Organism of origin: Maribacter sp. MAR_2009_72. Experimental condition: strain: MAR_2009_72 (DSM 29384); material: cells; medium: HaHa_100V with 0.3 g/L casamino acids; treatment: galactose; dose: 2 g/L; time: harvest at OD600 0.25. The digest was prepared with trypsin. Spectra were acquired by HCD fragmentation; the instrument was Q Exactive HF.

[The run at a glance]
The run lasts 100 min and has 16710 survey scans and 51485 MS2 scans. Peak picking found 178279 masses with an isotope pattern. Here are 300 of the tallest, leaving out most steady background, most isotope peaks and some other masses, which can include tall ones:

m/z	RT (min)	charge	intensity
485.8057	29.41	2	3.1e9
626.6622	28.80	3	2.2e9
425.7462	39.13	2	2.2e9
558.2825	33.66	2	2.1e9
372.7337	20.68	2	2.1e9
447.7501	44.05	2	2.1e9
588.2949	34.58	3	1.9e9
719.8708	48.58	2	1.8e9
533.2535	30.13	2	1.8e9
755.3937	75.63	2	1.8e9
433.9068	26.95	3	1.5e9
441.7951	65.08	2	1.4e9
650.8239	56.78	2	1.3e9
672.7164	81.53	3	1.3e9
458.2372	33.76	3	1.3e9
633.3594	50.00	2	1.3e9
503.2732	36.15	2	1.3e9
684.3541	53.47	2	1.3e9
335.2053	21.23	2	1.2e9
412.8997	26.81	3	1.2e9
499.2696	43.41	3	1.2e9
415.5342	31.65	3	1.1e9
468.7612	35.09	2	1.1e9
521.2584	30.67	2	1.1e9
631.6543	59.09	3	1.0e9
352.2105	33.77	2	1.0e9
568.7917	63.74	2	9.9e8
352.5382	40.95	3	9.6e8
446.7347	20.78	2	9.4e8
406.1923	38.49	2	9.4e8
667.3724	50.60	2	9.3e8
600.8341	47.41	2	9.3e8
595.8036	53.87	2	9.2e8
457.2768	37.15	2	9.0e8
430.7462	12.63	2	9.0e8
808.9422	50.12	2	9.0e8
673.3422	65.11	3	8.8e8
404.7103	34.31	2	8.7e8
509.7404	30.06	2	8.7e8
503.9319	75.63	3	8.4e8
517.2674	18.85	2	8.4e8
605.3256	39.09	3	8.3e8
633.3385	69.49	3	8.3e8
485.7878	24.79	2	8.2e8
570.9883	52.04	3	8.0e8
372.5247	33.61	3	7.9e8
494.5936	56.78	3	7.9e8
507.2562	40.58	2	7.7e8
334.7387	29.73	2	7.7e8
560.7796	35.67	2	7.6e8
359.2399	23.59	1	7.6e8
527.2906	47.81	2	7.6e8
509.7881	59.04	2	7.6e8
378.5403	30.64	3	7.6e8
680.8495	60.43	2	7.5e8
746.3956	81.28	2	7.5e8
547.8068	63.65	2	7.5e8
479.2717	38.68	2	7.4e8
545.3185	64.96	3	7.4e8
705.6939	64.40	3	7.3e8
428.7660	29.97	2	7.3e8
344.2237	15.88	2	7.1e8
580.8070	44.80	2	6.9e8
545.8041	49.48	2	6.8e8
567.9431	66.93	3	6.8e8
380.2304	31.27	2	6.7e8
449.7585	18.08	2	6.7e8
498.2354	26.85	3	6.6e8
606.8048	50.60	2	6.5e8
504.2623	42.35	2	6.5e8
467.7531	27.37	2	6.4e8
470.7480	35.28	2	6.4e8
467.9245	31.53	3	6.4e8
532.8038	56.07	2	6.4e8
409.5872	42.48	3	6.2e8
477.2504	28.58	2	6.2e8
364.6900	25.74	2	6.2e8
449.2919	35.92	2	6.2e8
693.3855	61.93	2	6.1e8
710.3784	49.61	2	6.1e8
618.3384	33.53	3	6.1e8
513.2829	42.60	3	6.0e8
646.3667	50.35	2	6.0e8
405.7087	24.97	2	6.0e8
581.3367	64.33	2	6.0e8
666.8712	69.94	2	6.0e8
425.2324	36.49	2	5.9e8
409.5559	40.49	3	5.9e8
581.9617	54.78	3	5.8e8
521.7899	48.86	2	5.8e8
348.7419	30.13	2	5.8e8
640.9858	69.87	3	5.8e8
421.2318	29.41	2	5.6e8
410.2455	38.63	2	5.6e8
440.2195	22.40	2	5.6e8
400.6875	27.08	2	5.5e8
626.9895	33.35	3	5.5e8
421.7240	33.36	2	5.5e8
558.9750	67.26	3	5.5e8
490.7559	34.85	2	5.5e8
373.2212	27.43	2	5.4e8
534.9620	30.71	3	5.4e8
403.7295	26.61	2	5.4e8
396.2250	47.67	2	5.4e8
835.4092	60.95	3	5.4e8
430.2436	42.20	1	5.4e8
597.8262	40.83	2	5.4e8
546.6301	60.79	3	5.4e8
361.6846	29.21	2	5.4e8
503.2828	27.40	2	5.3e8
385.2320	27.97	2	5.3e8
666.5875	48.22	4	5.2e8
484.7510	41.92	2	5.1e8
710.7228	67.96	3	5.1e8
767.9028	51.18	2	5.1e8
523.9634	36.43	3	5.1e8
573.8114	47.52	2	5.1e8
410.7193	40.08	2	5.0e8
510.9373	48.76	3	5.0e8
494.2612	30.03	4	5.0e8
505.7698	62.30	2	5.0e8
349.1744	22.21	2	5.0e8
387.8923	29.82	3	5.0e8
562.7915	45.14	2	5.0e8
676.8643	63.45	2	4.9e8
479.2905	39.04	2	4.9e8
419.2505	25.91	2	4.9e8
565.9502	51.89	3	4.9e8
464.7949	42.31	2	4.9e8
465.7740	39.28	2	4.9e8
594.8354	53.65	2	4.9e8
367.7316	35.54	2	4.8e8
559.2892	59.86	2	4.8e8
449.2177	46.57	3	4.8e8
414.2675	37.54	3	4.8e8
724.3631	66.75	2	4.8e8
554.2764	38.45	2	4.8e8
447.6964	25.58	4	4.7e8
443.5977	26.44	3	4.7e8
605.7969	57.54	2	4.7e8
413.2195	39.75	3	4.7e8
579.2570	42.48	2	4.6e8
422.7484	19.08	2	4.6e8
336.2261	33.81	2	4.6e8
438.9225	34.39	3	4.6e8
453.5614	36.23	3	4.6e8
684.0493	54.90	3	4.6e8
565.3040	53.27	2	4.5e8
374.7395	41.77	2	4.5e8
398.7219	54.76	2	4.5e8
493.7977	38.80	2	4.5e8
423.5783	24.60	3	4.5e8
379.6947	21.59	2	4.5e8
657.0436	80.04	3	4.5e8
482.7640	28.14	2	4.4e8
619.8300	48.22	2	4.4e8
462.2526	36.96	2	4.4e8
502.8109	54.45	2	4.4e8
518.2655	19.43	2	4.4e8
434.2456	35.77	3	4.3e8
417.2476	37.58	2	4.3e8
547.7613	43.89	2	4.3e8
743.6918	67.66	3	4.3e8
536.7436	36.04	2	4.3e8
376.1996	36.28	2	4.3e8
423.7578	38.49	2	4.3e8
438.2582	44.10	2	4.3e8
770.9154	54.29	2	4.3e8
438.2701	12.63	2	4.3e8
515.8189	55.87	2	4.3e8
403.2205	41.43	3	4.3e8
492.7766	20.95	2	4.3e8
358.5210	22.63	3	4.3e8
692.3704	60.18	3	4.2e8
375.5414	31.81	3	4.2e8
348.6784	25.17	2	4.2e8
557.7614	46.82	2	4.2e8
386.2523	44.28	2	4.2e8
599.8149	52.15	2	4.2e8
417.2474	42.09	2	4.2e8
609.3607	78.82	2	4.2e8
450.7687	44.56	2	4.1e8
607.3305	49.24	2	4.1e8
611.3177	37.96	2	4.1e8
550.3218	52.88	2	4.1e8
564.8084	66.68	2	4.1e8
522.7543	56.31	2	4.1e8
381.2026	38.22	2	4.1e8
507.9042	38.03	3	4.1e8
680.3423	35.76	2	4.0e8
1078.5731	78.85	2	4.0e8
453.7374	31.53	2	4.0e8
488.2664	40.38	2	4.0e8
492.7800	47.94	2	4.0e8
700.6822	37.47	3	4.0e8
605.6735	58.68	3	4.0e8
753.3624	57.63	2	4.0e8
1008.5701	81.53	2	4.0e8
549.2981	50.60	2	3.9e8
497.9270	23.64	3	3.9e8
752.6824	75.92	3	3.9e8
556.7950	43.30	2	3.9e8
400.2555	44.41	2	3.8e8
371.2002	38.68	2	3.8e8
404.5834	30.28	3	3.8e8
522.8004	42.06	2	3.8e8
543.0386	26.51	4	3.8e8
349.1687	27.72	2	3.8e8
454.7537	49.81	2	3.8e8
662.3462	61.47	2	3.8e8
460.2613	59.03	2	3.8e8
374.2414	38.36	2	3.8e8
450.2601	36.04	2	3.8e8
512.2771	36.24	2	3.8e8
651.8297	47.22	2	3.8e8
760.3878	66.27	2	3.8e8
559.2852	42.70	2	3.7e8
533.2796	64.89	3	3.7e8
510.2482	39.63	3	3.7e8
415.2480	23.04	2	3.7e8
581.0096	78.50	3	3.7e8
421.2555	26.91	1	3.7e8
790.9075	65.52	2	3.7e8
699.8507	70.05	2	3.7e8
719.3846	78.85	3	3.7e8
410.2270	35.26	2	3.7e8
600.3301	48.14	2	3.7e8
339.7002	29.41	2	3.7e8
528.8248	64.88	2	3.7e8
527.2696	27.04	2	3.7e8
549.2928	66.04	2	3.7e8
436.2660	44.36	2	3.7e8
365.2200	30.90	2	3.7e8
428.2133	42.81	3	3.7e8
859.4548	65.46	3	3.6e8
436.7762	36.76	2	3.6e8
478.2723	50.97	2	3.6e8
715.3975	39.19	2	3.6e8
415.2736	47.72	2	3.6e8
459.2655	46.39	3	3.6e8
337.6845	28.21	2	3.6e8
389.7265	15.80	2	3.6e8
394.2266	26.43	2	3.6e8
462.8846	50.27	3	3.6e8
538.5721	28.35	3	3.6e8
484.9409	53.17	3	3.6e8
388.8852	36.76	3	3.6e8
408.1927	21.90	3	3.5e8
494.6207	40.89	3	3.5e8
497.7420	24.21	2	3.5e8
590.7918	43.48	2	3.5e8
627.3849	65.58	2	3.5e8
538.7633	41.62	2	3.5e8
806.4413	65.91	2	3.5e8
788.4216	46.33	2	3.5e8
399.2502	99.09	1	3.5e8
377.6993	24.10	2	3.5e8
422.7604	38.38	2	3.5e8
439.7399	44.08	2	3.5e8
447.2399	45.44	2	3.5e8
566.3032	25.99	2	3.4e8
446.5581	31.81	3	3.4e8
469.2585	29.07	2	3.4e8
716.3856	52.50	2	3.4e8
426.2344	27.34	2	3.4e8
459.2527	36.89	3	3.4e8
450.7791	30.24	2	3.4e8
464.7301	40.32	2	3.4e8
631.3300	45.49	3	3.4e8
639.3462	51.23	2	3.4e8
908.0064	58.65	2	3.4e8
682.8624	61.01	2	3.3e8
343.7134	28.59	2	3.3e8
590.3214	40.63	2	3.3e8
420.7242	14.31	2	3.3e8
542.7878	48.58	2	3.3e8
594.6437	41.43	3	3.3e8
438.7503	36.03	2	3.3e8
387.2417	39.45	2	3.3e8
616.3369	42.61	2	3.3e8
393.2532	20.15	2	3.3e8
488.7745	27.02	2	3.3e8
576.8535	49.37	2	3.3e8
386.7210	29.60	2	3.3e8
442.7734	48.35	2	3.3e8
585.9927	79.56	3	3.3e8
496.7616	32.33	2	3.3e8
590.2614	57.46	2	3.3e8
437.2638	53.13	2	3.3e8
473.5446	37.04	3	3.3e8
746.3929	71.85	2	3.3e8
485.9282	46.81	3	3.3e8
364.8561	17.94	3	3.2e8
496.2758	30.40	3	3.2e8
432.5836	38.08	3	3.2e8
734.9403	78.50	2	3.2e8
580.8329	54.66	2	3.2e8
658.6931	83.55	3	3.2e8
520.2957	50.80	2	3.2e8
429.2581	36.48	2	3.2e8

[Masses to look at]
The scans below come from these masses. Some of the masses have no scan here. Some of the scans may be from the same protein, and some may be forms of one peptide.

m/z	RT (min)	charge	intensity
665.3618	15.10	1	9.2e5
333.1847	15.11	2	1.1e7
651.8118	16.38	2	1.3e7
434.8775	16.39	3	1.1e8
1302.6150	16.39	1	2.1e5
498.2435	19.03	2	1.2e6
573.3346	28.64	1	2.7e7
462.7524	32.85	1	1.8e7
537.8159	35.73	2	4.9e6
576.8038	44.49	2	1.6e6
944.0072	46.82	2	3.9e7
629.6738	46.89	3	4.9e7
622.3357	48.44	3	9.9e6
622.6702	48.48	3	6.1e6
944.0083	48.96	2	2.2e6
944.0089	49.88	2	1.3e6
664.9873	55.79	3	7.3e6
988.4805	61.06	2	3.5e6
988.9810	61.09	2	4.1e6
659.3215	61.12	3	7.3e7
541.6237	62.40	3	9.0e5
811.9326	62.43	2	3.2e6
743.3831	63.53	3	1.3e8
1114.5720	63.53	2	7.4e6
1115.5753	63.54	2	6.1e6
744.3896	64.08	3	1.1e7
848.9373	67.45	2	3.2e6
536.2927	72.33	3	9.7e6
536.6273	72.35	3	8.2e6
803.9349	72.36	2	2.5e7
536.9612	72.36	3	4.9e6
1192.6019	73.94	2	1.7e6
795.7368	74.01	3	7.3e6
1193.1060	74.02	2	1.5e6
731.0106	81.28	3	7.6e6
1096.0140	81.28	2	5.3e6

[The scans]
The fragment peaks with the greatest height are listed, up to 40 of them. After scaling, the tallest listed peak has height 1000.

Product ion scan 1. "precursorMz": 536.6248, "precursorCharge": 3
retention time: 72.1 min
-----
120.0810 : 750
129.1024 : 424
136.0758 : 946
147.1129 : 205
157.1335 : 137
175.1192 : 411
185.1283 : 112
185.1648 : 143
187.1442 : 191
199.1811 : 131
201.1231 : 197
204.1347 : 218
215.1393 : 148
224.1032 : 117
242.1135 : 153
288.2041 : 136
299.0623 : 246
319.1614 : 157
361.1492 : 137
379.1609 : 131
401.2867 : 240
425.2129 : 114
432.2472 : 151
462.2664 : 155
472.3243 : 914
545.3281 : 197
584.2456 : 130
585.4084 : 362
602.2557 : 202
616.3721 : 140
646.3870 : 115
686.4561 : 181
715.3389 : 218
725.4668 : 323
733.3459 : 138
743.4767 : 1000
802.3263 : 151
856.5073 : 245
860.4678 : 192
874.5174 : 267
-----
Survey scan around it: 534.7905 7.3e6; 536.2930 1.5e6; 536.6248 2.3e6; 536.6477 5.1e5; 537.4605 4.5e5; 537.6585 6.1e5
Fragment assignments:
175.1192	y(1) +R
288.2041	y(2) +L
401.2867	y(3) +L
472.3243	y(4) +A
585.4084	y(5) +L
686.4561	y(6) +T
743.4767	y(7) +G
874.5174	y(8) +M
379.1609	b(3) +QSY
733.3459	b(7)
725.4668	y(7)-H2O
856.5073	y(8)-H2O
361.1492	b(3)-H2O
602.2557	b(6)-H2O
715.3389	b(7)-H2O
157.1335	int(LA-CO)
185.1283	int(LA)
187.1442	int(TL-CO)
201.1231	int(SL)
215.1393	int(TL)
224.1032	int(PGS-H2O)
242.1135	int(PGS)
136.0758	imm Y
Proposed peptides:
* QSYPGSLMGTLALLR with an M+1 precursor - confident

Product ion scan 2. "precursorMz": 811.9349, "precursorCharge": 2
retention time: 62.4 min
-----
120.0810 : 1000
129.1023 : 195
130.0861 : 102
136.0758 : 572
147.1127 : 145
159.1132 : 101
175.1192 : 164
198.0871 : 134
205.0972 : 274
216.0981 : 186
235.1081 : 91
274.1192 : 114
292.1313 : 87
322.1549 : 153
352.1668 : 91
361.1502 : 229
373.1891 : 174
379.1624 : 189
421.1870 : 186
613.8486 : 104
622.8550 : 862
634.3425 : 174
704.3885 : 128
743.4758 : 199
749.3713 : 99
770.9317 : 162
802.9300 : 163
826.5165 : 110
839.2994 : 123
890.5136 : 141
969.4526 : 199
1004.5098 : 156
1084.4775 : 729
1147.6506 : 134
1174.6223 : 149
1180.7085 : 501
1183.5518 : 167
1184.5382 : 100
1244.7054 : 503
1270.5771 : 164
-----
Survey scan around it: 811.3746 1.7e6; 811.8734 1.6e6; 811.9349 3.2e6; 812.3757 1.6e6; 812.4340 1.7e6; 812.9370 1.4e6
Fragment assignments:
175.1192	y(1) +R
743.4758	y(7)
890.5136	y(8) +M(ox)
1147.6506	y(11) +GSL
1244.7054	y(12) +P
622.8550	y(12)++
704.3885	y(13)++ +Y
216.0981	b(2) +QS
379.1624	b(3) +Y
826.5165	y(8)-CH4SO
1180.7085	y(12)-CH4SO
613.8486	y(12)-H2O++
198.0871	b(2)-H2O
361.1502	b(3)-H2O
802.9300	prec-H2O++
136.0758	imm Y
Proposed peptides:
* QSYPGSLM(ox)GTLALLR - fairly confident

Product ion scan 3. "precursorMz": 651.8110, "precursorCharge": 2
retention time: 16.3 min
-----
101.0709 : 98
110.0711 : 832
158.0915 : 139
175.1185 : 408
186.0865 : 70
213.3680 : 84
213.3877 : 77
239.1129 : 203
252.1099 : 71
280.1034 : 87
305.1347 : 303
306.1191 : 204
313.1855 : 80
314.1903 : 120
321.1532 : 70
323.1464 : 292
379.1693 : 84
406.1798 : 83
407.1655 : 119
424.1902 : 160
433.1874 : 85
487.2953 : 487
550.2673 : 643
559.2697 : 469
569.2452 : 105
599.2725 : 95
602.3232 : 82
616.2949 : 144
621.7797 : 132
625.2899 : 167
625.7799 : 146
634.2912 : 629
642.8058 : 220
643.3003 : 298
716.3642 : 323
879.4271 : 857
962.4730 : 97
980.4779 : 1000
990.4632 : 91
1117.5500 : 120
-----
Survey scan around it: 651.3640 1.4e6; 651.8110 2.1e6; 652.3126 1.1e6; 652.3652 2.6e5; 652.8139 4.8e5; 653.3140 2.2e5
Fragment assignments:
175.1185	y(1) +R
487.2953	y(4) +AQI
602.3232	y(5) +D
716.3642	y(6) +N
879.4271	y(7) +Y
980.4779	y(8) +T
559.2697	y(9)++ +H
616.2949	y(10)++ +N
186.0865	b(2) +AN
323.1464	b(3) +H
424.1902	b(4) +T
962.4730	y(8)-H2O
550.2673	y(9)-H2O++
305.1347	b(3)-H2O
306.1191	b(3)-NH3
406.1798	b(4)-H2O
407.1655	b(4)-NH3
569.2452	b(5)-H2O
158.0915	a(2)
642.8058	prec-H2O++
643.3003	prec-NH3++
239.1129	int(HT)
252.1099	int(NH)
313.1855	int(AQI)
101.0709	imm Q
110.0711	imm H
Proposed peptides:
* ANHTYNDAQIR - confident

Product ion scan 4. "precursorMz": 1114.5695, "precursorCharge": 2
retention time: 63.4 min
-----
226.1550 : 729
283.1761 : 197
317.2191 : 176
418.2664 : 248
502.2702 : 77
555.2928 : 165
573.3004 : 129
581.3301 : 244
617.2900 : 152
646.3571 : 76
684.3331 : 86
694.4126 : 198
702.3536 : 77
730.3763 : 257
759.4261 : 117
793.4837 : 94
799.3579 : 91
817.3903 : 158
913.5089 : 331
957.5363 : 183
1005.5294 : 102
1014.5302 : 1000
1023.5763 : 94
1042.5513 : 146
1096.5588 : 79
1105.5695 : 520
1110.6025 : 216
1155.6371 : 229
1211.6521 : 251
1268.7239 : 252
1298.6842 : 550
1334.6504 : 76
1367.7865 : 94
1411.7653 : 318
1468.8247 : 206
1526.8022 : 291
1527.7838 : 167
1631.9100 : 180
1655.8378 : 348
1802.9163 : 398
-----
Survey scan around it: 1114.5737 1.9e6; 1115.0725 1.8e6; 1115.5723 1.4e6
Fragment assignments:
317.2191	y(3) +GIK
418.2664	y(4) +T
581.3301	y(5) +Y
694.4126	y(6) +L
793.4837	y(7) +V
1023.5763	y(9) +TE
1110.6025	y(10) +S
1211.6521	y(11) +T
1298.6842	y(12) +S
1411.7653	y(13) +L
1526.8022	y(14) +D
1655.8378	y(15) +E
1802.9163	y(16) +F
1014.5302	y(18)++ +PK
573.3004	b(5)
702.3536	b(6) +E
1005.5294	y(18)-H2O++
555.2928	b(5)-H2O
684.3331	b(6)-H2O
799.3579	b(7)-H2O
1105.5695	prec-H2O++
226.1550	int(PK)
502.2702	int(PKFE)
617.2900	int(PKFED)
730.3763	int(PKFEDL)
Proposed peptides:
* EAPKFEDLSTSTEVLYTGIK - confident
Probable second peptide in the scan: AIEPGKYTVILEPAASADLLR (2+), giving y(9) 913.5089, y(10) 1042.5513, y(11) 1155.6371, y(12) 1268.7239, y(13) 1367.7865, y(15) 1631.9100

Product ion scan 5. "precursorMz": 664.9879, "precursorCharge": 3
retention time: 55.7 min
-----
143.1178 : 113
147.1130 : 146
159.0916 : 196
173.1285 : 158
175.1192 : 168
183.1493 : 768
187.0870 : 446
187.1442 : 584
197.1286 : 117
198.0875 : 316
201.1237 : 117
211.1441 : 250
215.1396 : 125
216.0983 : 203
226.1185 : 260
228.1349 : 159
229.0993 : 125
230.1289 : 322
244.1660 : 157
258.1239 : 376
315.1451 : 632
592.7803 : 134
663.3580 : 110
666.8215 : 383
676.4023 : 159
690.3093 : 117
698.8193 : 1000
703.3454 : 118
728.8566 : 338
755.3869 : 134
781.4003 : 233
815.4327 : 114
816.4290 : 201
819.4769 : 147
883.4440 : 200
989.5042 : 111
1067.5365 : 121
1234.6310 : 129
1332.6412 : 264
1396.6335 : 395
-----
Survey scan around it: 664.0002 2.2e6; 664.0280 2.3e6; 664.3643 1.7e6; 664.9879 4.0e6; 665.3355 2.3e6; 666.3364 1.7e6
Fragment assignments:
147.1130	y(1) +K
244.1660	y(2) +P
755.3869	y(6)
883.4440	y(7) +Q
592.7803	y(9)++ +WD
1396.6335	y(11) +PD
698.8193	y(11)++
258.1239	b(2) +AW
315.1451	b(3) +G
1332.6412	y(11)-CH4SO
666.8215	y(11)-CH4SO++
690.3093	y(11)-NH3++
230.1289	a(2)
226.1185	int(GAP)
159.0916	imm W
Proposed peptides:
* AWGAPIPDWDQHINM(ox)PK with an M+1 precursor - confident

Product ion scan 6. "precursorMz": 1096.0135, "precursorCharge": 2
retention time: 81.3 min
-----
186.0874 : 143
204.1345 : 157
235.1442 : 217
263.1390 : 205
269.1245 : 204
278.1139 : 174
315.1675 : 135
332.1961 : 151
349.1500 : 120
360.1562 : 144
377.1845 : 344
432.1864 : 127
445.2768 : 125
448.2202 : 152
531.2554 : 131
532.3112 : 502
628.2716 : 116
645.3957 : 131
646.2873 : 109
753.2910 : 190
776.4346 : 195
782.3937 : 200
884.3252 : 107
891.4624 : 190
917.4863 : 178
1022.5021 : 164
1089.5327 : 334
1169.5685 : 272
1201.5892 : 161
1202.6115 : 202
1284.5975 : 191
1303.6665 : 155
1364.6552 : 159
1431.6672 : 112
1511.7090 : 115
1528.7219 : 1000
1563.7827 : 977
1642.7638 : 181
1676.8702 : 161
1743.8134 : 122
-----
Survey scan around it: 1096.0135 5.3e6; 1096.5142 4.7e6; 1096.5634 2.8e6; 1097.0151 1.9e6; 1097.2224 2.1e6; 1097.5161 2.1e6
Fragment assignments:
204.1345	y(2) +GK
332.1961	y(3) +Q
445.2768	y(4) +L
532.3112	y(5) +S
645.3957	y(6) +I
776.4346	y(7) +M
891.4624	y(8) +D
1022.5021	y(9) +M
1169.5685	y(10) +F
1284.5975	y(11) +D
1431.6672	y(12) +F
1528.7219	y(13) +P
1642.7638	y(14) +N
1743.8134	y(15) +T
263.1390	b(2) +VY
377.1845	b(3) +N
448.2202	b(4) +A
315.1675	y(3)-NH3
360.1562	b(3)-NH3
531.2554	b(5)-H2O
646.2873	b(6)-NH3
235.1442	a(2)
186.0874	int(NA)
278.1139	int(YN)
349.1500	int(YNA)
753.2910	int(PFDFMD)
Proposed peptides:
* VYNATNPFDFMDMISLQGK - confident

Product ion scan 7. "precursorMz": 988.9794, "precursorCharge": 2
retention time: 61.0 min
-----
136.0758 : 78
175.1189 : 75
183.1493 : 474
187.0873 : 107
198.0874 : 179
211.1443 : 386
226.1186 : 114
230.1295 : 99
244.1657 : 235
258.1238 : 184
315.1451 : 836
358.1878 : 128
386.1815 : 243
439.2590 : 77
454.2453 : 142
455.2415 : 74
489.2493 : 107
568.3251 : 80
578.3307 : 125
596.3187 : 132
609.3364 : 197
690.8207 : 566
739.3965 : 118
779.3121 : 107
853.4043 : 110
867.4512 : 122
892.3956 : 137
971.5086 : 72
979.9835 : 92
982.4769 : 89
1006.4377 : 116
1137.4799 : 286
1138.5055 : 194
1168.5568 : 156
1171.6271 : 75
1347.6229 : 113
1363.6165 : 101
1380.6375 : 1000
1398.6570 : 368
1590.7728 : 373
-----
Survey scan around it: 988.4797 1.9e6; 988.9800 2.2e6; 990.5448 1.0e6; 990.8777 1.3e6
Fragment assignments:
244.1657	y(2) +PK
489.2493	y(4) +NM
739.3965	y(6) +HI
867.4512	y(7) +Q
982.4769	y(8) +D
1168.5568	y(9) +W
1380.6375	y(11) +PD
690.8207	y(11)++
1590.7728	y(13) +PI
258.1238	b(2) +AW
315.1451	b(3) +G
386.1815	b(4) +A
596.3187	b(6) +PI
1363.6165	y(11)-NH3
230.1295	a(2)
358.1878	a(4)
568.3251	a(6)
183.1493	int(PI-CO)
211.1443	int(PI)
226.1186	int(GAP)
779.3121	int(PDWDQH)
Proposed peptides:
* AWGAPIPDWDQHINMPK with an M+1 precursor - confident

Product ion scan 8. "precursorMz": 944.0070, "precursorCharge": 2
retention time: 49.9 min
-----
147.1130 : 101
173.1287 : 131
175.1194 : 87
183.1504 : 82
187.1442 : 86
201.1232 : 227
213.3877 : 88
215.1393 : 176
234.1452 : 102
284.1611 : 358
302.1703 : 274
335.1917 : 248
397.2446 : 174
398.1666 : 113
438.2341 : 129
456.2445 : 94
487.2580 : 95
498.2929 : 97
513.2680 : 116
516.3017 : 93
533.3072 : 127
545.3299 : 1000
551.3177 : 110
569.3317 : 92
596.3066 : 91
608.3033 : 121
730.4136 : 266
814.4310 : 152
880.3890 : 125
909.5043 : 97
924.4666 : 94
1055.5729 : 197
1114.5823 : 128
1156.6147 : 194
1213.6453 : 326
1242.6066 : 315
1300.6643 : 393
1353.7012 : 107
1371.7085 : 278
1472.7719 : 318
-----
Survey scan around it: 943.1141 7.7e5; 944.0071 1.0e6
Fragment assignments:
147.1130	y(1) +K
234.1452	y(2) +S
335.1917	y(3) +T
545.3299	y(5) +PI
730.4136	y(7) +GQ
1055.5729	y(10) +LPD
1156.6147	y(11) +T
1213.6453	y(12) +G
1300.6643	y(13) +S
1371.7085	y(14) +A
1472.7719	y(15) +T
201.1232	b(2) +TV
302.1703	b(3) +T
516.3017	b(5) +IT
924.4666	y(9)-H2O
1353.7012	y(14)-H2O
284.1611	b(3)-H2O
397.2446	b(4)-H2O
498.2929	b(5)-H2O
569.3317	b(6)-H2O
814.4310	b(9)-H2O
173.1287	a(2)
187.1442	int(TI-CO)
215.1393	int(TI)
398.1666	int(PDGQ)
608.3033	int(PDGQPI)
Proposed peptides:
* TVTITASGTLPDGQPITSK - confident

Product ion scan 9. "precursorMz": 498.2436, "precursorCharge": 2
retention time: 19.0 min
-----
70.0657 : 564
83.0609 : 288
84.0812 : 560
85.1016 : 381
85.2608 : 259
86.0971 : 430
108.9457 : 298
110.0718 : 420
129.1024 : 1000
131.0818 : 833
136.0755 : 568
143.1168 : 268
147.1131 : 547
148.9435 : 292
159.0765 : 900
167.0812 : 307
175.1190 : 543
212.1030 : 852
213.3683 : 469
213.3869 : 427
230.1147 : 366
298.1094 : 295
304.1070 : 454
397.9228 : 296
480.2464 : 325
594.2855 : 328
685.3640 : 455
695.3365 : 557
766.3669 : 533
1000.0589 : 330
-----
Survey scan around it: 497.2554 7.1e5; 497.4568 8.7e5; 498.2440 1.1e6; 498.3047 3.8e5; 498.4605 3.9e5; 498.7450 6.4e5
Fragment assignments:
147.1131	y(1) +K
480.2464	y(4) +FEG
594.2855	y(5) +N
695.3365	y(6) +T
766.3669	y(7) +A
159.0765	b(2) +AS
230.1147	b(3) +A
129.1024	y(1)-H2O
212.1030	b(3)-H2O
131.0818	a(2)
84.0812	imm K-NH3
Proposed peptides:
* ASAATNFEGK - confident

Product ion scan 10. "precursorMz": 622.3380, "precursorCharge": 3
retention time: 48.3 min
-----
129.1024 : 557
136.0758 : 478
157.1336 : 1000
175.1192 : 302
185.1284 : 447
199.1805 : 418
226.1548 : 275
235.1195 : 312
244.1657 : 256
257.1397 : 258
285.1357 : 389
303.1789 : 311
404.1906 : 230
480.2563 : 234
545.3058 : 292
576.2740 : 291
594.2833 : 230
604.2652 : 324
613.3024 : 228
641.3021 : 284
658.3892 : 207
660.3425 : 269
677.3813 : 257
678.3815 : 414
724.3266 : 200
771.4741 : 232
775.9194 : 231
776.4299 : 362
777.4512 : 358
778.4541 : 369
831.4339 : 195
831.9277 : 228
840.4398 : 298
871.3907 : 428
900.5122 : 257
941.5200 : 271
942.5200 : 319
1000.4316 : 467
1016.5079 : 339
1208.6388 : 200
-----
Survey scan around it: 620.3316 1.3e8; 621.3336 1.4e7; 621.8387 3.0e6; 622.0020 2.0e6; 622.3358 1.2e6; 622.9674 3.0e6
Fragment assignments:
175.1192	y(1) +R
303.1789	y(2) +Q
545.3058	y(4) +LE
658.3892	y(5) +L
771.4741	y(6) +L
900.5122	y(7) +E
1208.6388	y(10) +NGH
775.9194	y(13)++ +TLQ
840.4398	y(14)++ +E
185.1284	b(2) +AL
831.4339	y(14)-H2O++
831.9277	y(14)-NH3++
157.1336	a(2)
Proposed peptides:
* ALETLQNGHELLLEQR with an M+1 precursor - confident

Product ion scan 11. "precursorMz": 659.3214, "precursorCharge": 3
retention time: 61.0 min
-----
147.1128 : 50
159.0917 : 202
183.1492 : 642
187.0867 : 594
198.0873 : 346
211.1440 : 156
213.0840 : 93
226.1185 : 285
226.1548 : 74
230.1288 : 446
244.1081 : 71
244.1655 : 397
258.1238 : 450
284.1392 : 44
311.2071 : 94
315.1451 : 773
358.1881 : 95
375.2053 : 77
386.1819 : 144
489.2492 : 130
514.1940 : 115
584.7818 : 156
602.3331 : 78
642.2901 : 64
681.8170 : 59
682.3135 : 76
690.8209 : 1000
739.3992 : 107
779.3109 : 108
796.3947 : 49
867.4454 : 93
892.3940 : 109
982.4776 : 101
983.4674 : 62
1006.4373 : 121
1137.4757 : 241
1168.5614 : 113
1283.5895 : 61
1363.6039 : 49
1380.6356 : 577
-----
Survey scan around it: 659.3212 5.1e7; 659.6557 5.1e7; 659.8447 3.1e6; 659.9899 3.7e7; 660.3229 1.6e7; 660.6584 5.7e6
Fragment assignments:
147.1128	y(1) +K
244.1655	y(2) +P
375.2053	y(3) +M
489.2492	y(4) +N
602.3331	y(5) +I
739.3992	y(6) +H
867.4454	y(7) +Q
982.4776	y(8) +D
1168.5614	y(9) +W
584.7818	y(9)++
1283.5895	y(10) +D
642.2901	y(10)++
1380.6356	y(11) +P
690.8209	y(11)++
258.1238	b(2) +AW
315.1451	b(3) +G
386.1819	b(4) +A
226.1548	y(2)-H2O
1363.6039	y(11)-NH3
681.8170	y(11)-H2O++
682.3135	y(11)-NH3++
230.1288	a(2)
358.1881	a(4)
183.1492	int(PI-CO)
211.1440	int(PI)
226.1185	int(GAP)
244.1081	int(WG)
514.1940	int(PDWD)
779.3109	int(PDWDQH)
159.0917	imm W
Proposed peptides:
* AWGAPIPDWDQHINMPK - confident

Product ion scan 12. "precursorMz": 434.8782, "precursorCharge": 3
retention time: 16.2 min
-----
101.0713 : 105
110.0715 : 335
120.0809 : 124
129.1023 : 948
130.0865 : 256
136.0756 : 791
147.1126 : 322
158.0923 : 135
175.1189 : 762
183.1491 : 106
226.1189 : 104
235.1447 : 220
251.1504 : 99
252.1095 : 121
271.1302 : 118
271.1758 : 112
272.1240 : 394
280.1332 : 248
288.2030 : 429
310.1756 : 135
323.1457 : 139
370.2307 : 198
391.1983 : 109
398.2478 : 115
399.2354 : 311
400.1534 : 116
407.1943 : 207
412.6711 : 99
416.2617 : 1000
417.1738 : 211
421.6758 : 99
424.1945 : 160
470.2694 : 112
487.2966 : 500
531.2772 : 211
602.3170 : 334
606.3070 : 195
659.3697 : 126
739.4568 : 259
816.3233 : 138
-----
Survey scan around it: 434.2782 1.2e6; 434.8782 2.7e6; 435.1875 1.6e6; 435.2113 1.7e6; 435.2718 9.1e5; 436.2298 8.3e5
Same neutral mass as scan 3, in a different charge state and at about the same time. Recurring here: that scan's b(3), b(4), y(1) and y(4).
Fragment assignments:
175.1189	y(1) +R
288.2030	y(2) +I
416.2617	y(3) +Q
487.2966	y(4) +A
323.1457	b(3) +ANH
424.1945	b(4) +T
816.3233	b(7) +YND
271.1758	y(2)-NH3
398.2478	y(3)-H2O
399.2354	y(3)-NH3
470.2694	y(4)-NH3
400.1534	b(7)-NH3++
158.0923	a(2)
252.1095	int(NH)
101.0713	imm Q
110.0715	imm H
136.0756	imm Y
Proposed peptides:
* ANHTYNDAQIR - confident

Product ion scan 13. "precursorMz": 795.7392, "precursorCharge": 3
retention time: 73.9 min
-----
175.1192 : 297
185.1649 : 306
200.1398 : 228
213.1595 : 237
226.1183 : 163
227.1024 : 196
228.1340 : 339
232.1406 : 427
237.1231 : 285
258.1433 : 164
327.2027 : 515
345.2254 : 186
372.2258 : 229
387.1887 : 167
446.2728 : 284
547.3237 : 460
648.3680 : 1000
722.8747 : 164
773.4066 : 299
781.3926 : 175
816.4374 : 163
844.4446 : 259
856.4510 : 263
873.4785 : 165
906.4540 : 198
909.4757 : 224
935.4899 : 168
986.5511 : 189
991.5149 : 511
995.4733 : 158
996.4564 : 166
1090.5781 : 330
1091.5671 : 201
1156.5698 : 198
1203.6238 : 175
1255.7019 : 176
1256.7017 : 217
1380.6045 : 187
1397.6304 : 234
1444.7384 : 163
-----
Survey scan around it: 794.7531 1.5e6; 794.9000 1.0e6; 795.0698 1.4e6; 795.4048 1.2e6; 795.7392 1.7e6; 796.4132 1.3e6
Fragment assignments:
175.1192	y(1) +R
232.1406	y(2) +G
345.2254	y(3) +L
446.2728	y(4) +T
547.3237	y(5) +T
648.3680	y(6) +T
909.4757	y(8) +NF
1397.6304	y(13)
213.1595	b(2) +VL
327.2027	b(3) +N
873.4785	b(8)
1380.6045	y(13)-NH3
856.4510	b(8)-NH3
185.1649	a(2)
200.1398	int(LN-CO)
228.1340	int(LN)
258.1433	int(LGS)
Proposed peptides:
* VLNITQGFLGSDDNNFTTTLGR with an M+2 precursor - confident

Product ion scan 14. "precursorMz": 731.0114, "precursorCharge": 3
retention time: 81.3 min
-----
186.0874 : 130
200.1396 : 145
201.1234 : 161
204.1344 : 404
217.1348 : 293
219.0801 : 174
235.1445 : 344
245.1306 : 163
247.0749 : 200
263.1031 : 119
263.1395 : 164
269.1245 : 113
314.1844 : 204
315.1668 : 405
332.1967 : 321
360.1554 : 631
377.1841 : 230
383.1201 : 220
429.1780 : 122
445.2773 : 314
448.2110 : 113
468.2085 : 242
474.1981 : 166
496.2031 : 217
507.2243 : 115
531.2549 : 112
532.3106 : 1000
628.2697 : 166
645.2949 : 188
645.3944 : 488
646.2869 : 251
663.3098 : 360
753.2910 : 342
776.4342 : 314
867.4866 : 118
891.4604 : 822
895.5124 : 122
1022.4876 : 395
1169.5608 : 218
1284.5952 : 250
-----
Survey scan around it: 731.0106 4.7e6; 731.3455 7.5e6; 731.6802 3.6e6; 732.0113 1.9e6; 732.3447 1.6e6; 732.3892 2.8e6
Same neutral mass as scan 6, in a different charge state and at about the same time. Recurring here: scan 6's y(3), y(4), y(5), y(6), y(7), y(8), y(10) and y(11).
Fragment assignments:
204.1344	y(2) +GK
332.1967	y(3) +Q
445.2773	y(4) +L
532.3106	y(5) +S
645.3944	y(6) +I
776.4342	y(7) +M
891.4604	y(8) +D
1169.5608	y(10) +FM
1284.5952	y(11) +D
263.1395	b(2) +VY
377.1841	b(3) +N
663.3098	b(6) +ATN
314.1844	y(3)-H2O
315.1668	y(3)-NH3
245.1306	b(2)-H2O
360.1554	b(3)-NH3
531.2549	b(5)-H2O
645.2949	b(6)-H2O
646.2869	b(6)-NH3
235.1445	a(2)
186.0874	int(NA)
201.1234	int(IS)
219.0801	int(MD-CO)
247.0749	int(MD)
263.1031	int(FD)
474.1981	int(NPFD)
507.2243	int(PFDF)
753.2910	int(PFDFMD)
Proposed peptides:
* VYNATNPFDFMDMISLQGK - confident

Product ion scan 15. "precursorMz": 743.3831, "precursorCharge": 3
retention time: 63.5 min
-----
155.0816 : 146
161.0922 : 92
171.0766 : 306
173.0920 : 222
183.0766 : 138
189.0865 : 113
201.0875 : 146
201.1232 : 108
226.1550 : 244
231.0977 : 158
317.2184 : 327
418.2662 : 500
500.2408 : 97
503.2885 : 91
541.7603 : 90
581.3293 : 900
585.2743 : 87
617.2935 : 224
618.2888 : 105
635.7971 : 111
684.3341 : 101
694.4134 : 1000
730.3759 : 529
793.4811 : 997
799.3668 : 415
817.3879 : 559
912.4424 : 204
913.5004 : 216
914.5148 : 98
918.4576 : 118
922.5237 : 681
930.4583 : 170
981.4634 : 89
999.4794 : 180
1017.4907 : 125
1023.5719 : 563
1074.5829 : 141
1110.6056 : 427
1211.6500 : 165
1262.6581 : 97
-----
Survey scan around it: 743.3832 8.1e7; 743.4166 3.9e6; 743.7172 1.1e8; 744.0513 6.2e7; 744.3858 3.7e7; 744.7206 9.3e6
Same neutral mass as scan 4, at another charge and at about the same time. Recurring here: that scan's y(3), y(4), y(5), y(6), y(7), y(9), y(10) and y(11).
Fragment assignments:
317.2184	y(3) +GIK
418.2662	y(4) +T
581.3293	y(5) +Y
694.4134	y(6) +L
793.4811	y(7) +V
922.5237	y(8) +E
1023.5719	y(9) +T
1110.6056	y(10) +S
1211.6500	y(11) +T
201.0875	b(2) +EA
930.4583	b(8)
1017.4907	b(9) +S
201.1232	y(4)-NH3++
503.2885	y(9)-H2O++
183.0766	b(2)-H2O
684.3341	b(6)-H2O
799.3668	b(7)-H2O
912.4424	b(8)-H2O
999.4794	b(9)-H2O
500.2408	b(9)-H2O++
173.0920	a(2)
161.0922	int(ST-CO)
171.0766	int(ST-H2O)
189.0865	int(ST)
226.1550	int(PK)
231.0977	int(TE)
617.2935	int(PKFED)
730.3759	int(PKFEDL)
Proposed peptides:
* EAPKFEDLSTSTEVLYTGIK - confident

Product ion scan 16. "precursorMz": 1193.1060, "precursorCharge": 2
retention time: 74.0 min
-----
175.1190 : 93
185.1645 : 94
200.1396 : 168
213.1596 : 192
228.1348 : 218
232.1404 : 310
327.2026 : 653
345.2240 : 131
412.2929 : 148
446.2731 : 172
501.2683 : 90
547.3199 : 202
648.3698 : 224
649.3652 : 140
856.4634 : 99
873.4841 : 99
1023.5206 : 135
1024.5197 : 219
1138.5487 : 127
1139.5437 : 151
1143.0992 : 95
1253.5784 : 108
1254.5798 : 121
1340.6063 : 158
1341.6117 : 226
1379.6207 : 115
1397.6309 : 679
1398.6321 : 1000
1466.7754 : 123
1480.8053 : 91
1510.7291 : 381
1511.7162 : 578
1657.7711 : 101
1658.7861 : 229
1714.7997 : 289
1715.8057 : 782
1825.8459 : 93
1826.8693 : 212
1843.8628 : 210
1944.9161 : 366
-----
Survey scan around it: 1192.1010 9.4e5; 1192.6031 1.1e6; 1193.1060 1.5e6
Fragment assignments:
175.1190	y(1) +R
232.1404	y(2) +G
345.2240	y(3) +L
446.2731	y(4) +T
547.3199	y(5) +T
648.3698	y(6) +T
1023.5206	y(9) +NNF
1138.5487	y(10) +D
1253.5784	y(11) +D
1340.6063	y(12) +S
1397.6309	y(13) +G
1657.7711	y(15) +FL
1714.7997	y(16) +G
213.1596	b(2) +VL
327.2026	b(3) +N
873.4841	b(8)
1379.6207	y(13)-H2O
1825.8459	y(17)-NH3
856.4634	b(8)-NH3
185.1645	a(2)
200.1396	int(LN-CO)
228.1348	int(LN)
1024.5197	y(9) 13C
1139.5437	y(10) 13C
1254.5798	y(11) 13C
1341.6117	y(12) 13C
1398.6321	y(13) 13C
1658.7861	y(15) 13C
1715.8057	y(16) 13C
Proposed peptides:
* VLNITQGFLGSDDNNFTTTLGR with an M+2 precursor - fairly confident

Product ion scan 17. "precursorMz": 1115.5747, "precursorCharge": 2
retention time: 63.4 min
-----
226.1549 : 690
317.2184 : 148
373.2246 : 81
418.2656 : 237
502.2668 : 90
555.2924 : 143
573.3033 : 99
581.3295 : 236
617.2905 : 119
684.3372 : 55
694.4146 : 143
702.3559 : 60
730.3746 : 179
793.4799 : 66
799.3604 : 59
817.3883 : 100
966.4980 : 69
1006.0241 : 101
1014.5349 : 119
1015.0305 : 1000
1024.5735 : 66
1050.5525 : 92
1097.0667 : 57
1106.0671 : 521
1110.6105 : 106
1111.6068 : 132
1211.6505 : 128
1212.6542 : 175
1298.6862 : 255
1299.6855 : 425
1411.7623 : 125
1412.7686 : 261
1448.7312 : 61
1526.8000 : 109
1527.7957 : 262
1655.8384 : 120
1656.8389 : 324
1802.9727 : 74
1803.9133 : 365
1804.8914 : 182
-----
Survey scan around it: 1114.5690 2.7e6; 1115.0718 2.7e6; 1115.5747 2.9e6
Fragment assignments:
317.2184	y(3) +GIK
418.2656	y(4) +T
581.3295	y(5) +Y
694.4146	y(6) +L
793.4799	y(7) +V
1110.6105	y(10) +STE
1211.6505	y(11) +T
1298.6862	y(12) +S
1411.7623	y(13) +L
1526.8000	y(14) +D
1655.8384	y(15) +E
1014.5349	y(18)++ +PKF
573.3033	b(5)
1006.0241	y(18)-NH3++
555.2924	b(5)-H2O
684.3372	b(6)-H2O
799.3604	b(7)-H2O
1106.0671	prec-NH3++
373.2246	int(PKF)
502.2668	int(PKFE)
617.2905	int(PKFED)
730.3746	int(PKFEDL)
1015.0305	y(18)++ 13C
1111.6068	y(10) 13C
1212.6542	y(11) 13C
1299.6855	y(12) 13C
1412.7686	y(13) 13C
1527.7957	y(14) 13C
1656.8389	y(15) 13C
Proposed peptides:
* EAPKFEDLSTSTEVLYTGIK with an M+2 precursor - confident

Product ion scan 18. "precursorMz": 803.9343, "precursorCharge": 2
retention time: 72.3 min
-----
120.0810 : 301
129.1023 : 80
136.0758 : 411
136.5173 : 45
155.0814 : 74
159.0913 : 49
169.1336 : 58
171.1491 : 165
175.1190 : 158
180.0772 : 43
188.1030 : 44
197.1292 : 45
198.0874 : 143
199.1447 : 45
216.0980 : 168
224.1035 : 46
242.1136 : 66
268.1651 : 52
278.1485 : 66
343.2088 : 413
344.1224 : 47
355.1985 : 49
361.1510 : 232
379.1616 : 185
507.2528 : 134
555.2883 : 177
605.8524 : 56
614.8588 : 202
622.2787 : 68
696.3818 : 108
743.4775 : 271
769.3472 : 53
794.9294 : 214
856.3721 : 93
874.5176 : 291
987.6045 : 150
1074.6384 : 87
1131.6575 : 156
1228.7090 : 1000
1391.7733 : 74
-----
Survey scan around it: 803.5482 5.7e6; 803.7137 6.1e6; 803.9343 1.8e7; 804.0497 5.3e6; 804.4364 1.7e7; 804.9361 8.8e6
Against scan 2, the neutral mass is about 16.00 Da lighter. Shared peaks include that scan's b(2), b(3), y(1) and y(7). Shifted by that mass, divided by the ion's charge: that scan's y(8) to 874.5176, y(11) to 1131.6575, y(12) to 1228.7090, y(12)++ to 614.8588.
Fragment assignments:
175.1190	y(1) +R
743.4775	y(7)
874.5176	y(8) +M
987.6045	y(9) +L
1074.6384	y(10) +S
1131.6575	y(11) +G
1228.7090	y(12) +P
614.8588	y(12)++
1391.7733	y(13) +Y
216.0980	b(2) +QS
379.1616	b(3) +Y
605.8524	y(12)-H2O++
198.0874	b(2)-H2O
361.1510	b(3)-H2O
188.1030	a(2)
794.9294	prec-H2O++
155.0814	int(PG)
224.1035	int(PGS-H2O)
242.1136	int(PGS)
355.1985	int(PGSL)
136.0758	imm Y
Proposed peptides:
* QSYPGSLMGTLALLR - confident

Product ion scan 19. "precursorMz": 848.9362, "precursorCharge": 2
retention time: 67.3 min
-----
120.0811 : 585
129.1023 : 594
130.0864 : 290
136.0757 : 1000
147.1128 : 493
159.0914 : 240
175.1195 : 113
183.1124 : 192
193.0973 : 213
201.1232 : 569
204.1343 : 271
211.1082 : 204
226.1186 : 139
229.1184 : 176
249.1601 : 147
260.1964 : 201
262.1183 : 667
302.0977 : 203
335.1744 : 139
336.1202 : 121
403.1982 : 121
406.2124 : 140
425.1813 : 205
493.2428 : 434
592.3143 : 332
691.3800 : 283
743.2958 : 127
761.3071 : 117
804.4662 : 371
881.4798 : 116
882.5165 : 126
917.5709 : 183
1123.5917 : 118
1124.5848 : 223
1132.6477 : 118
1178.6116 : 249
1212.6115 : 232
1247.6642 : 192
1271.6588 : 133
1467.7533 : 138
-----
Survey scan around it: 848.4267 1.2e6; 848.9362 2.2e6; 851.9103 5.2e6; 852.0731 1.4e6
Fragment assignments:
147.1128	y(1) +K
204.1343	y(2) +G
335.1744	y(3) +M
406.2124	y(4) +A
493.2428	y(5) +S
592.3143	y(6) +V
691.3800	y(7) +V
804.4662	y(8) +L
1132.6477	y(11) +NTL
1247.6642	y(12) +D
1467.7533	y(14) +GY
229.1184	b(2) +EV
129.1023	y(1)-H2O
130.0864	y(1)-NH3
211.1082	b(2)-H2O
761.3071	b(7)-H2O
201.1232	a(2)
336.1202	int(GYD)
136.0757	imm Y
Proposed peptides:
* EVGYDNTLLVVSAMGK with an M+1 precursor - confident

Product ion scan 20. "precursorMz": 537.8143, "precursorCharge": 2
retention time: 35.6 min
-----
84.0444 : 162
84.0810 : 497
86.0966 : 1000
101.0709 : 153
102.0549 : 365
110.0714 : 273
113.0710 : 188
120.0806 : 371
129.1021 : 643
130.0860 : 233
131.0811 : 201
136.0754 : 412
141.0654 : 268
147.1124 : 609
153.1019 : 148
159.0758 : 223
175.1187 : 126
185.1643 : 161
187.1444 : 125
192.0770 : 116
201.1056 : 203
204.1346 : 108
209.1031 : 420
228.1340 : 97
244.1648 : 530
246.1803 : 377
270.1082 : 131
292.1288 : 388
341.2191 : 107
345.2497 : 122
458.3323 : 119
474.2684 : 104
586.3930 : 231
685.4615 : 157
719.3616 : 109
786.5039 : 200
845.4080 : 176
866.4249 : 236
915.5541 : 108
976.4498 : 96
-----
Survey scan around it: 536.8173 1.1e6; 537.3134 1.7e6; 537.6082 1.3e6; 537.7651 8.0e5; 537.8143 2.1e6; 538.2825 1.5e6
Fragment assignments:
147.1124	y(1) +K
246.1803	y(2) +V
345.2497	y(3) +V
458.3323	y(4) +L
586.3930	y(5) +Q
685.4615	y(6) +V
786.5039	y(7) +T
915.5541	y(8) +E
159.0758	b(2) +GT
129.1021	y(1)-H2O
130.0860	y(1)-NH3
141.0654	b(2)-H2O
270.1082	b(3)-H2O
131.0811	a(2)
341.2191	int(VQL)
84.0444	imm E-H2O
84.0810	imm K-NH3
86.0966	imm L/I
101.0709	imm Q
102.0549	imm E
Proposed peptides:
* GTETVQLVVK with an M+1 precursor - confident

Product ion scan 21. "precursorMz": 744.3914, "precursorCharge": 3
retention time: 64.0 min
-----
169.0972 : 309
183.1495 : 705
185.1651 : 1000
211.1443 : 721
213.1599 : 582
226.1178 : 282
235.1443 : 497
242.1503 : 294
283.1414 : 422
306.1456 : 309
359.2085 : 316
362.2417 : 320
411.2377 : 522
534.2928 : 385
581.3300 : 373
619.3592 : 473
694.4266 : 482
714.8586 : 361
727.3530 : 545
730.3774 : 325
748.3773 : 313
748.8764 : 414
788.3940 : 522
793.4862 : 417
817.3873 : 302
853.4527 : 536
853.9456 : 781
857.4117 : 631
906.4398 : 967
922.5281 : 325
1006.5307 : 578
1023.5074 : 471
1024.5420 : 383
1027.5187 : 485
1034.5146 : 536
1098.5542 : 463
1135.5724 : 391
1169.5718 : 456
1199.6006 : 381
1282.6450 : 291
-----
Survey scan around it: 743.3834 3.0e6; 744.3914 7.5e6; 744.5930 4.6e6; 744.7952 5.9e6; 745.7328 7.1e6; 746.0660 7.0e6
Fragment assignments:
581.3300	y(5)
694.4266	y(6) +L
793.4862	y(7) +V
922.5281	y(8) +E
817.3873	b(7)
1006.5307	y(9)-NH3
Proposed peptides:
* EAPKFEDLSTSTEVLYTGIK with an M+3 precursor - fairly confident

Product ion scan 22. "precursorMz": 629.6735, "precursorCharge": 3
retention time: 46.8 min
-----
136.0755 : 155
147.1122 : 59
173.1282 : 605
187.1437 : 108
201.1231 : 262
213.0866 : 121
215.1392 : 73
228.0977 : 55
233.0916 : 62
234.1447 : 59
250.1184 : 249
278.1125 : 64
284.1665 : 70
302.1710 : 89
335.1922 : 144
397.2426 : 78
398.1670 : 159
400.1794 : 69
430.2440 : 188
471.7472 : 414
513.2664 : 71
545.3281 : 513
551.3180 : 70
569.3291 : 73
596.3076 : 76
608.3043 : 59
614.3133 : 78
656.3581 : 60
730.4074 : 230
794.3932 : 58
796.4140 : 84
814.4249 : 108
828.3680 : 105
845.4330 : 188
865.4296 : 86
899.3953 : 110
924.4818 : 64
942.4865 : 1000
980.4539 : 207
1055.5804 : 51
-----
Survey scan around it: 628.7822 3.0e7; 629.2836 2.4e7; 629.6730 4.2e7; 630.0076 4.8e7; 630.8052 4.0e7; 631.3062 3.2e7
Same neutral mass as scan 8, at another charge, but 3 min earlier. Recurring here: scan 8's b(2), b(3), y(1), y(2), y(3), y(5), y(7) and y(10).
Fragment assignments:
147.1122	y(1) +K
234.1447	y(2) +S
335.1922	y(3) +T
545.3281	y(5) +PI
730.4074	y(7) +GQ
845.4330	y(8) +D
942.4865	y(9) +P
471.7472	y(9)++
1055.5804	y(10) +L
201.1231	b(2) +TV
302.1710	b(3) +T
924.4818	y(9)-H2O
397.2426	b(4)-H2O
569.3291	b(6)-H2O
656.3581	b(7)-H2O
814.4249	b(9)-H2O
173.1282	a(2)
187.1437	int(TI-CO)
213.0866	int(PD)
215.1392	int(TI)
398.1670	int(PDGQ)
608.3043	int(PDGQPI)
Proposed peptides:
* TVTITASGTLPDGQPITSK - confident

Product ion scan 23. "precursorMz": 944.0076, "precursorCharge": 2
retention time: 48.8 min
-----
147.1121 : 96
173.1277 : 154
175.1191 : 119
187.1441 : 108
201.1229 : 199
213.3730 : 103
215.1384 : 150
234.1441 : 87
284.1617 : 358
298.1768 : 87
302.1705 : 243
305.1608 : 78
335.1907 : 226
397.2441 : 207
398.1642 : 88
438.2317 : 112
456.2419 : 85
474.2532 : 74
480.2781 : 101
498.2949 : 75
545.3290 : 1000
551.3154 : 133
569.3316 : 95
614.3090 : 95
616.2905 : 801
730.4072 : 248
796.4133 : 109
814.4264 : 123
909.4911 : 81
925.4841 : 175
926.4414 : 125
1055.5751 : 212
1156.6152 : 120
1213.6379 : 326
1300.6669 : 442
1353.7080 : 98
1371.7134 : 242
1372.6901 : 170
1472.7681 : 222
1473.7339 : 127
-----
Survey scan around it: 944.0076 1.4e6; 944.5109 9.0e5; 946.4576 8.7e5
Same precursor as scan 8. Recurring here: that scan's y(5), y(7), y(10), y(11), y(12), y(13), y(14) and y(15).
Fragment assignments:
147.1121	y(1) +K
234.1441	y(2) +S
335.1907	y(3) +T
545.3290	y(5) +PI
730.4072	y(7) +GQ
1055.5751	y(10) +LPD
1156.6152	y(11) +T
1213.6379	y(12) +G
1300.6669	y(13) +S
1371.7134	y(14) +A
1472.7681	y(15) +T
201.1229	b(2) +TV
302.1705	b(3) +T
1353.7080	y(14)-H2O
284.1617	b(3)-H2O
397.2441	b(4)-H2O
498.2949	b(5)-H2O
569.3316	b(6)-H2O
814.4264	b(9)-H2O
173.1277	a(2)
187.1441	int(TI-CO)
215.1384	int(TI)
398.1642	int(PDGQ)
Proposed peptides:
* TVTITASGTLPDGQPITSK - confident

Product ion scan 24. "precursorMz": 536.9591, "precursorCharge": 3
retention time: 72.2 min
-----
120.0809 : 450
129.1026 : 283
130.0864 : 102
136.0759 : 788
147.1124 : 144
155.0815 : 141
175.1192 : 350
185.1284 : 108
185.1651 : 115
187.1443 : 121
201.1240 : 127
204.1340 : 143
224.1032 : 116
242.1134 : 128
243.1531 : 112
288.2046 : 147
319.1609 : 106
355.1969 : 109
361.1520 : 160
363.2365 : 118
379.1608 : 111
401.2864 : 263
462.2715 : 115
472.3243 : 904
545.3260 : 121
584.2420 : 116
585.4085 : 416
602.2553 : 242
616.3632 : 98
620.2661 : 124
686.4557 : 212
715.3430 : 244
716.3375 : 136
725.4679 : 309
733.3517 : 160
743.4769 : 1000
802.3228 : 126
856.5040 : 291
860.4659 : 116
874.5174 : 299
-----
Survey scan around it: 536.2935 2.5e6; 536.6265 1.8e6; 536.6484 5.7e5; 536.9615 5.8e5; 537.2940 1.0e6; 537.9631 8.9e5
Fragment assignments:
175.1192	y(1) +R
288.2046	y(2) +L
401.2864	y(3) +L
472.3243	y(4) +A
585.4085	y(5) +L
686.4557	y(6) +T
743.4769	y(7) +G
874.5174	y(8) +M
379.1608	b(3) +QSY
620.2661	b(6) +PGS
733.3517	b(7) +L
725.4679	y(7)-H2O
363.2365	y(7)-H2O++
856.5040	y(8)-H2O
361.1520	b(3)-H2O
602.2553	b(6)-H2O
715.3430	b(7)-H2O
155.0815	int(PG)
185.1284	int(LA)
201.1240	int(SL)
224.1032	int(PGS-H2O)
242.1134	int(PGS)
355.1969	int(PGSL)
136.0759	imm Y
Proposed peptides:
* QSYPGSLMGTLALLR with an M+2 precursor - confident

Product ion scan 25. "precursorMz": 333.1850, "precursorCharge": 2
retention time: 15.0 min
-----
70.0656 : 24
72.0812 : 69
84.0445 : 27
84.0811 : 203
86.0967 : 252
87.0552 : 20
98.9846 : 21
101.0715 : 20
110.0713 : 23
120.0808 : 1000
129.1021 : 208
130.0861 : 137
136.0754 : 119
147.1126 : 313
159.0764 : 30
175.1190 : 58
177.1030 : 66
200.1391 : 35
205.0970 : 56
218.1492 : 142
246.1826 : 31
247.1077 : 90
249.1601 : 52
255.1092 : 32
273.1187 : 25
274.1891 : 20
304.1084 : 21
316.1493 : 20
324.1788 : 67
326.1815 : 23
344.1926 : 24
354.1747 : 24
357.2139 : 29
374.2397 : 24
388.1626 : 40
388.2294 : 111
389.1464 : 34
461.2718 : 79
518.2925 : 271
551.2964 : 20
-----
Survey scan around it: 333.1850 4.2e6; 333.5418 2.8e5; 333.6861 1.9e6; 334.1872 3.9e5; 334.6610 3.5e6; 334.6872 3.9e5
Fragment assignments:
147.1126	y(1) +K
246.1826	y(2) +V
461.2718	y(5) +GAS
518.2925	y(6) +G
205.0970	b(2) +FG
129.1021	y(1)-H2O
130.0861	y(1)-NH3
177.1030	a(2)
324.1788	prec-H2O++
159.0764	int(AS)
273.1187	int(GGAS)
72.0812	imm V
84.0811	imm K-NH3
120.0808	imm F
Proposed peptides:
* FGGASVK - confident

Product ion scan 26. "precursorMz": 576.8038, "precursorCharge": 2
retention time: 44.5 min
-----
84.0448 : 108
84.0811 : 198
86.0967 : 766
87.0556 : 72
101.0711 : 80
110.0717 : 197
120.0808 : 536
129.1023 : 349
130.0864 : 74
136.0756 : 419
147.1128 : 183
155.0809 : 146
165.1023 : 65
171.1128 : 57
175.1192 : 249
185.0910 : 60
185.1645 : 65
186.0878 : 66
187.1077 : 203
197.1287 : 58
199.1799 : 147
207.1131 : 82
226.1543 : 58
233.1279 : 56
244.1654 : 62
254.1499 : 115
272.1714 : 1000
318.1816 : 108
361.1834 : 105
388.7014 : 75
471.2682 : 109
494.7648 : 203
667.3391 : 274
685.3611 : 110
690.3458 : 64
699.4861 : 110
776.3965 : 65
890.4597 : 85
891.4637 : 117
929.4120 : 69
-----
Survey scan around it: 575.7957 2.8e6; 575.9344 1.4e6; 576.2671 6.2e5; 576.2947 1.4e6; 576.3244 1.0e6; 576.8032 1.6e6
Fragment assignments:
175.1192	y(1) +R
272.1714	y(2) +P
685.3611	y(6)
667.3391	y(6)-H2O
187.1077	a(2)
254.1499	int(VPG)
86.0967	imm L/I
87.0556	imm N
Proposed peptides:
* DVPGVLNADPR - tentative

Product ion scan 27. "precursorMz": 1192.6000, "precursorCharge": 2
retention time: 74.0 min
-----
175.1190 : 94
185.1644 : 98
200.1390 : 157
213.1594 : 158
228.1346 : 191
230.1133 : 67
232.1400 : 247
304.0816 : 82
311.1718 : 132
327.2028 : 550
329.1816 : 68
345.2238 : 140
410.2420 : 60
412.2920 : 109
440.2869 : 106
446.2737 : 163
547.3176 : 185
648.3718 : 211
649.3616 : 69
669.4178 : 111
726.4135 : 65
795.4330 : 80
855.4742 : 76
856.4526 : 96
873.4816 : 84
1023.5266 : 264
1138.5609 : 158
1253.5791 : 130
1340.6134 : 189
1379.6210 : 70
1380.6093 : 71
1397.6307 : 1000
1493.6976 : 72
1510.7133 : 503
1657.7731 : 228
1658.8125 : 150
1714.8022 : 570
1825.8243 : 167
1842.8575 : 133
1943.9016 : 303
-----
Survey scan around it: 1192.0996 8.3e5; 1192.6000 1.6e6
Fragment assignments:
175.1190	y(1) +R
232.1400	y(2) +G
345.2238	y(3) +L
446.2737	y(4) +T
547.3176	y(5) +T
648.3718	y(6) +T
795.4330	y(7) +F
1023.5266	y(9) +NN
1138.5609	y(10) +D
1253.5791	y(11) +D
1340.6134	y(12) +S
1397.6307	y(13) +G
1510.7133	y(14) +L
1657.7731	y(15) +F
1714.8022	y(16) +G
1842.8575	y(17) +Q
1943.9016	y(18) +T
213.1594	b(2) +VL
327.2028	b(3) +N
440.2869	b(4) +I
726.4135	b(7) +TQG
873.4816	b(8) +F
1379.6210	y(13)-H2O
1380.6093	y(13)-NH3
1493.6976	y(14)-NH3
1825.8243	y(17)-NH3
855.4742	b(8)-H2O
856.4526	b(8)-NH3
185.1644	a(2)
412.2920	a(4)
200.1390	int(LN-CO)
228.1346	int(LN)
230.1133	int(TQ)
311.1718	int(NIT-H2O)
329.1816	int(NIT)
Proposed peptides:
* VLNITQGFLGSDDNNFTTTLGR with an M+1 precursor - confident

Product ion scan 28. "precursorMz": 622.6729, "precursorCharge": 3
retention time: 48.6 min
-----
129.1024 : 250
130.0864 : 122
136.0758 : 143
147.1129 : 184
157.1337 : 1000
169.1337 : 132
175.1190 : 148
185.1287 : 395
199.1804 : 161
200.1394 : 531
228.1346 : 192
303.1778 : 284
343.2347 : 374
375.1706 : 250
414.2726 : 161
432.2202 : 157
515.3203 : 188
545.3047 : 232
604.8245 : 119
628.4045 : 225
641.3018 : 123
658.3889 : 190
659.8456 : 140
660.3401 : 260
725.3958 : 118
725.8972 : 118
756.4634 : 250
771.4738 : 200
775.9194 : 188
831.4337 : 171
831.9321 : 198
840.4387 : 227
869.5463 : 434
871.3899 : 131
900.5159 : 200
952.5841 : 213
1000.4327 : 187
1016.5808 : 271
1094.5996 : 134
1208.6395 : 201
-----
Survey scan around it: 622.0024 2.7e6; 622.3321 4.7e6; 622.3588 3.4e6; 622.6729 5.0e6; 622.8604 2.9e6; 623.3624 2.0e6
Fragment assignments:
175.1190	y(1) +R
303.1778	y(2) +Q
432.2202	y(3) +E
545.3047	y(4) +L
658.3889	y(5) +L
771.4738	y(6) +L
900.5159	y(7) +E
1094.5996	y(9) +GH
1208.6395	y(10) +N
604.8245	y(10)++
725.3958	y(12)++ +LQ
775.9194	y(13)++ +T
840.4387	y(14)++ +E
185.1287	b(2) +AL
659.8456	y(11)-H2O++
831.4337	y(14)-H2O++
831.9321	y(14)-NH3++
157.1337	a(2)
725.8972	y(12)++ 13C
Proposed peptides:
* ALETLQNGHELLLEQR with an M+2 precursor - confident

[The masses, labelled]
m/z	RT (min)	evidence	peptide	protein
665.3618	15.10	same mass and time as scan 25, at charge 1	FGGASVK	Aspartokinase (A0ABY0UV22)
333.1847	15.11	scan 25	FGGASVK	Aspartokinase (A0ABY0UV22)
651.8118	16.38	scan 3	ANHTYNDAQIR	-
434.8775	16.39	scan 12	ANHTYNDAQIR	-
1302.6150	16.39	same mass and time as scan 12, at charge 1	ANHTYNDAQIR	-
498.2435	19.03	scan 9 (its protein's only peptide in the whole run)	ASAATNFEGK	beta-N-acetylhexosaminidase (A0A1H4Q858) (rests on one peptide)
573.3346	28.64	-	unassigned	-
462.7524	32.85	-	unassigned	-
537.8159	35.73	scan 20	GTETVQLVVK with an M+1 precursor	Aspartokinase (A0ABY0UV22)
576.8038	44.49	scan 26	DVPGVLNADPR (only a guess)	Aspartokinase (A0ABY0UV22), if the peptide is right
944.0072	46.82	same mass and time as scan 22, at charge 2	TVTITASGTLPDGQPITSK	-
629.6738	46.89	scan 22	TVTITASGTLPDGQPITSK	-
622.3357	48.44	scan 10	ALETLQNGHELLLEQR with an M+1 precursor	Aspartokinase (A0ABY0UV22)
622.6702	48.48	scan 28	ALETLQNGHELLLEQR with an M+2 precursor	Aspartokinase (A0ABY0UV22)
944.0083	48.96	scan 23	TVTITASGTLPDGQPITSK	-
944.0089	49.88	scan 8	TVTITASGTLPDGQPITSK	-
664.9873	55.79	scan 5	AWGAPIPDWDQHINM(ox)PK with an M+1 precursor	-
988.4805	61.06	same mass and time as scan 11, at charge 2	AWGAPIPDWDQHINMPK	-
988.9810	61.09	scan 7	AWGAPIPDWDQHINMPK with an M+1 precursor	-
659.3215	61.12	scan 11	AWGAPIPDWDQHINMPK	-
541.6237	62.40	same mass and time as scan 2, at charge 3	QSYPGSLM(ox)GTLALLR	-
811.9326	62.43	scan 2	QSYPGSLM(ox)GTLALLR	-
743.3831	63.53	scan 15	EAPKFEDLSTSTEVLYTGIK	-
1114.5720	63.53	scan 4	EAPKFEDLSTSTEVLYTGIK	-
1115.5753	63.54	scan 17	EAPKFEDLSTSTEVLYTGIK with an M+2 precursor	-
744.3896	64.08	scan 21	EAPKFEDLSTSTEVLYTGIK with an M+3 precursor	-
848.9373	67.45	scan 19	EVGYDNTLLVVSAMGK with an M+1 precursor	Aspartokinase (A0ABY0UV22)
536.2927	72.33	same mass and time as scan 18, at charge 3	QSYPGSLMGTLALLR	-
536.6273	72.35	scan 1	QSYPGSLMGTLALLR with an M+1 precursor	-
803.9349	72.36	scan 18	QSYPGSLMGTLALLR	-
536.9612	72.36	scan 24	QSYPGSLMGTLALLR with an M+2 precursor	-
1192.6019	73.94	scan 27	VLNITQGFLGSDDNNFTTTLGR with an M+1 precursor	Aspartokinase (A0ABY0UV22)
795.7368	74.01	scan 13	VLNITQGFLGSDDNNFTTTLGR with an M+2 precursor	Aspartokinase (A0ABY0UV22)
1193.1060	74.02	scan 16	VLNITQGFLGSDDNNFTTTLGR with an M+2 precursor	Aspartokinase (A0ABY0UV22)
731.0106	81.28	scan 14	VYNATNPFDFMDMISLQGK	-
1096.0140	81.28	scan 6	VYNATNPFDFMDMISLQGK	-

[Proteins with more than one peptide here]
- Scans 10, 13, 16, 19, 20, 25, 27 and 28: 5 peptides of Aspartokinase (SAMN05192545_3052, A0ABY0UV22, Maribacter dokdonensis). These scans cover residues 6-12, 26-41, 175-196 and 390-415 of its 415 residues. Scan 26 may belong here too.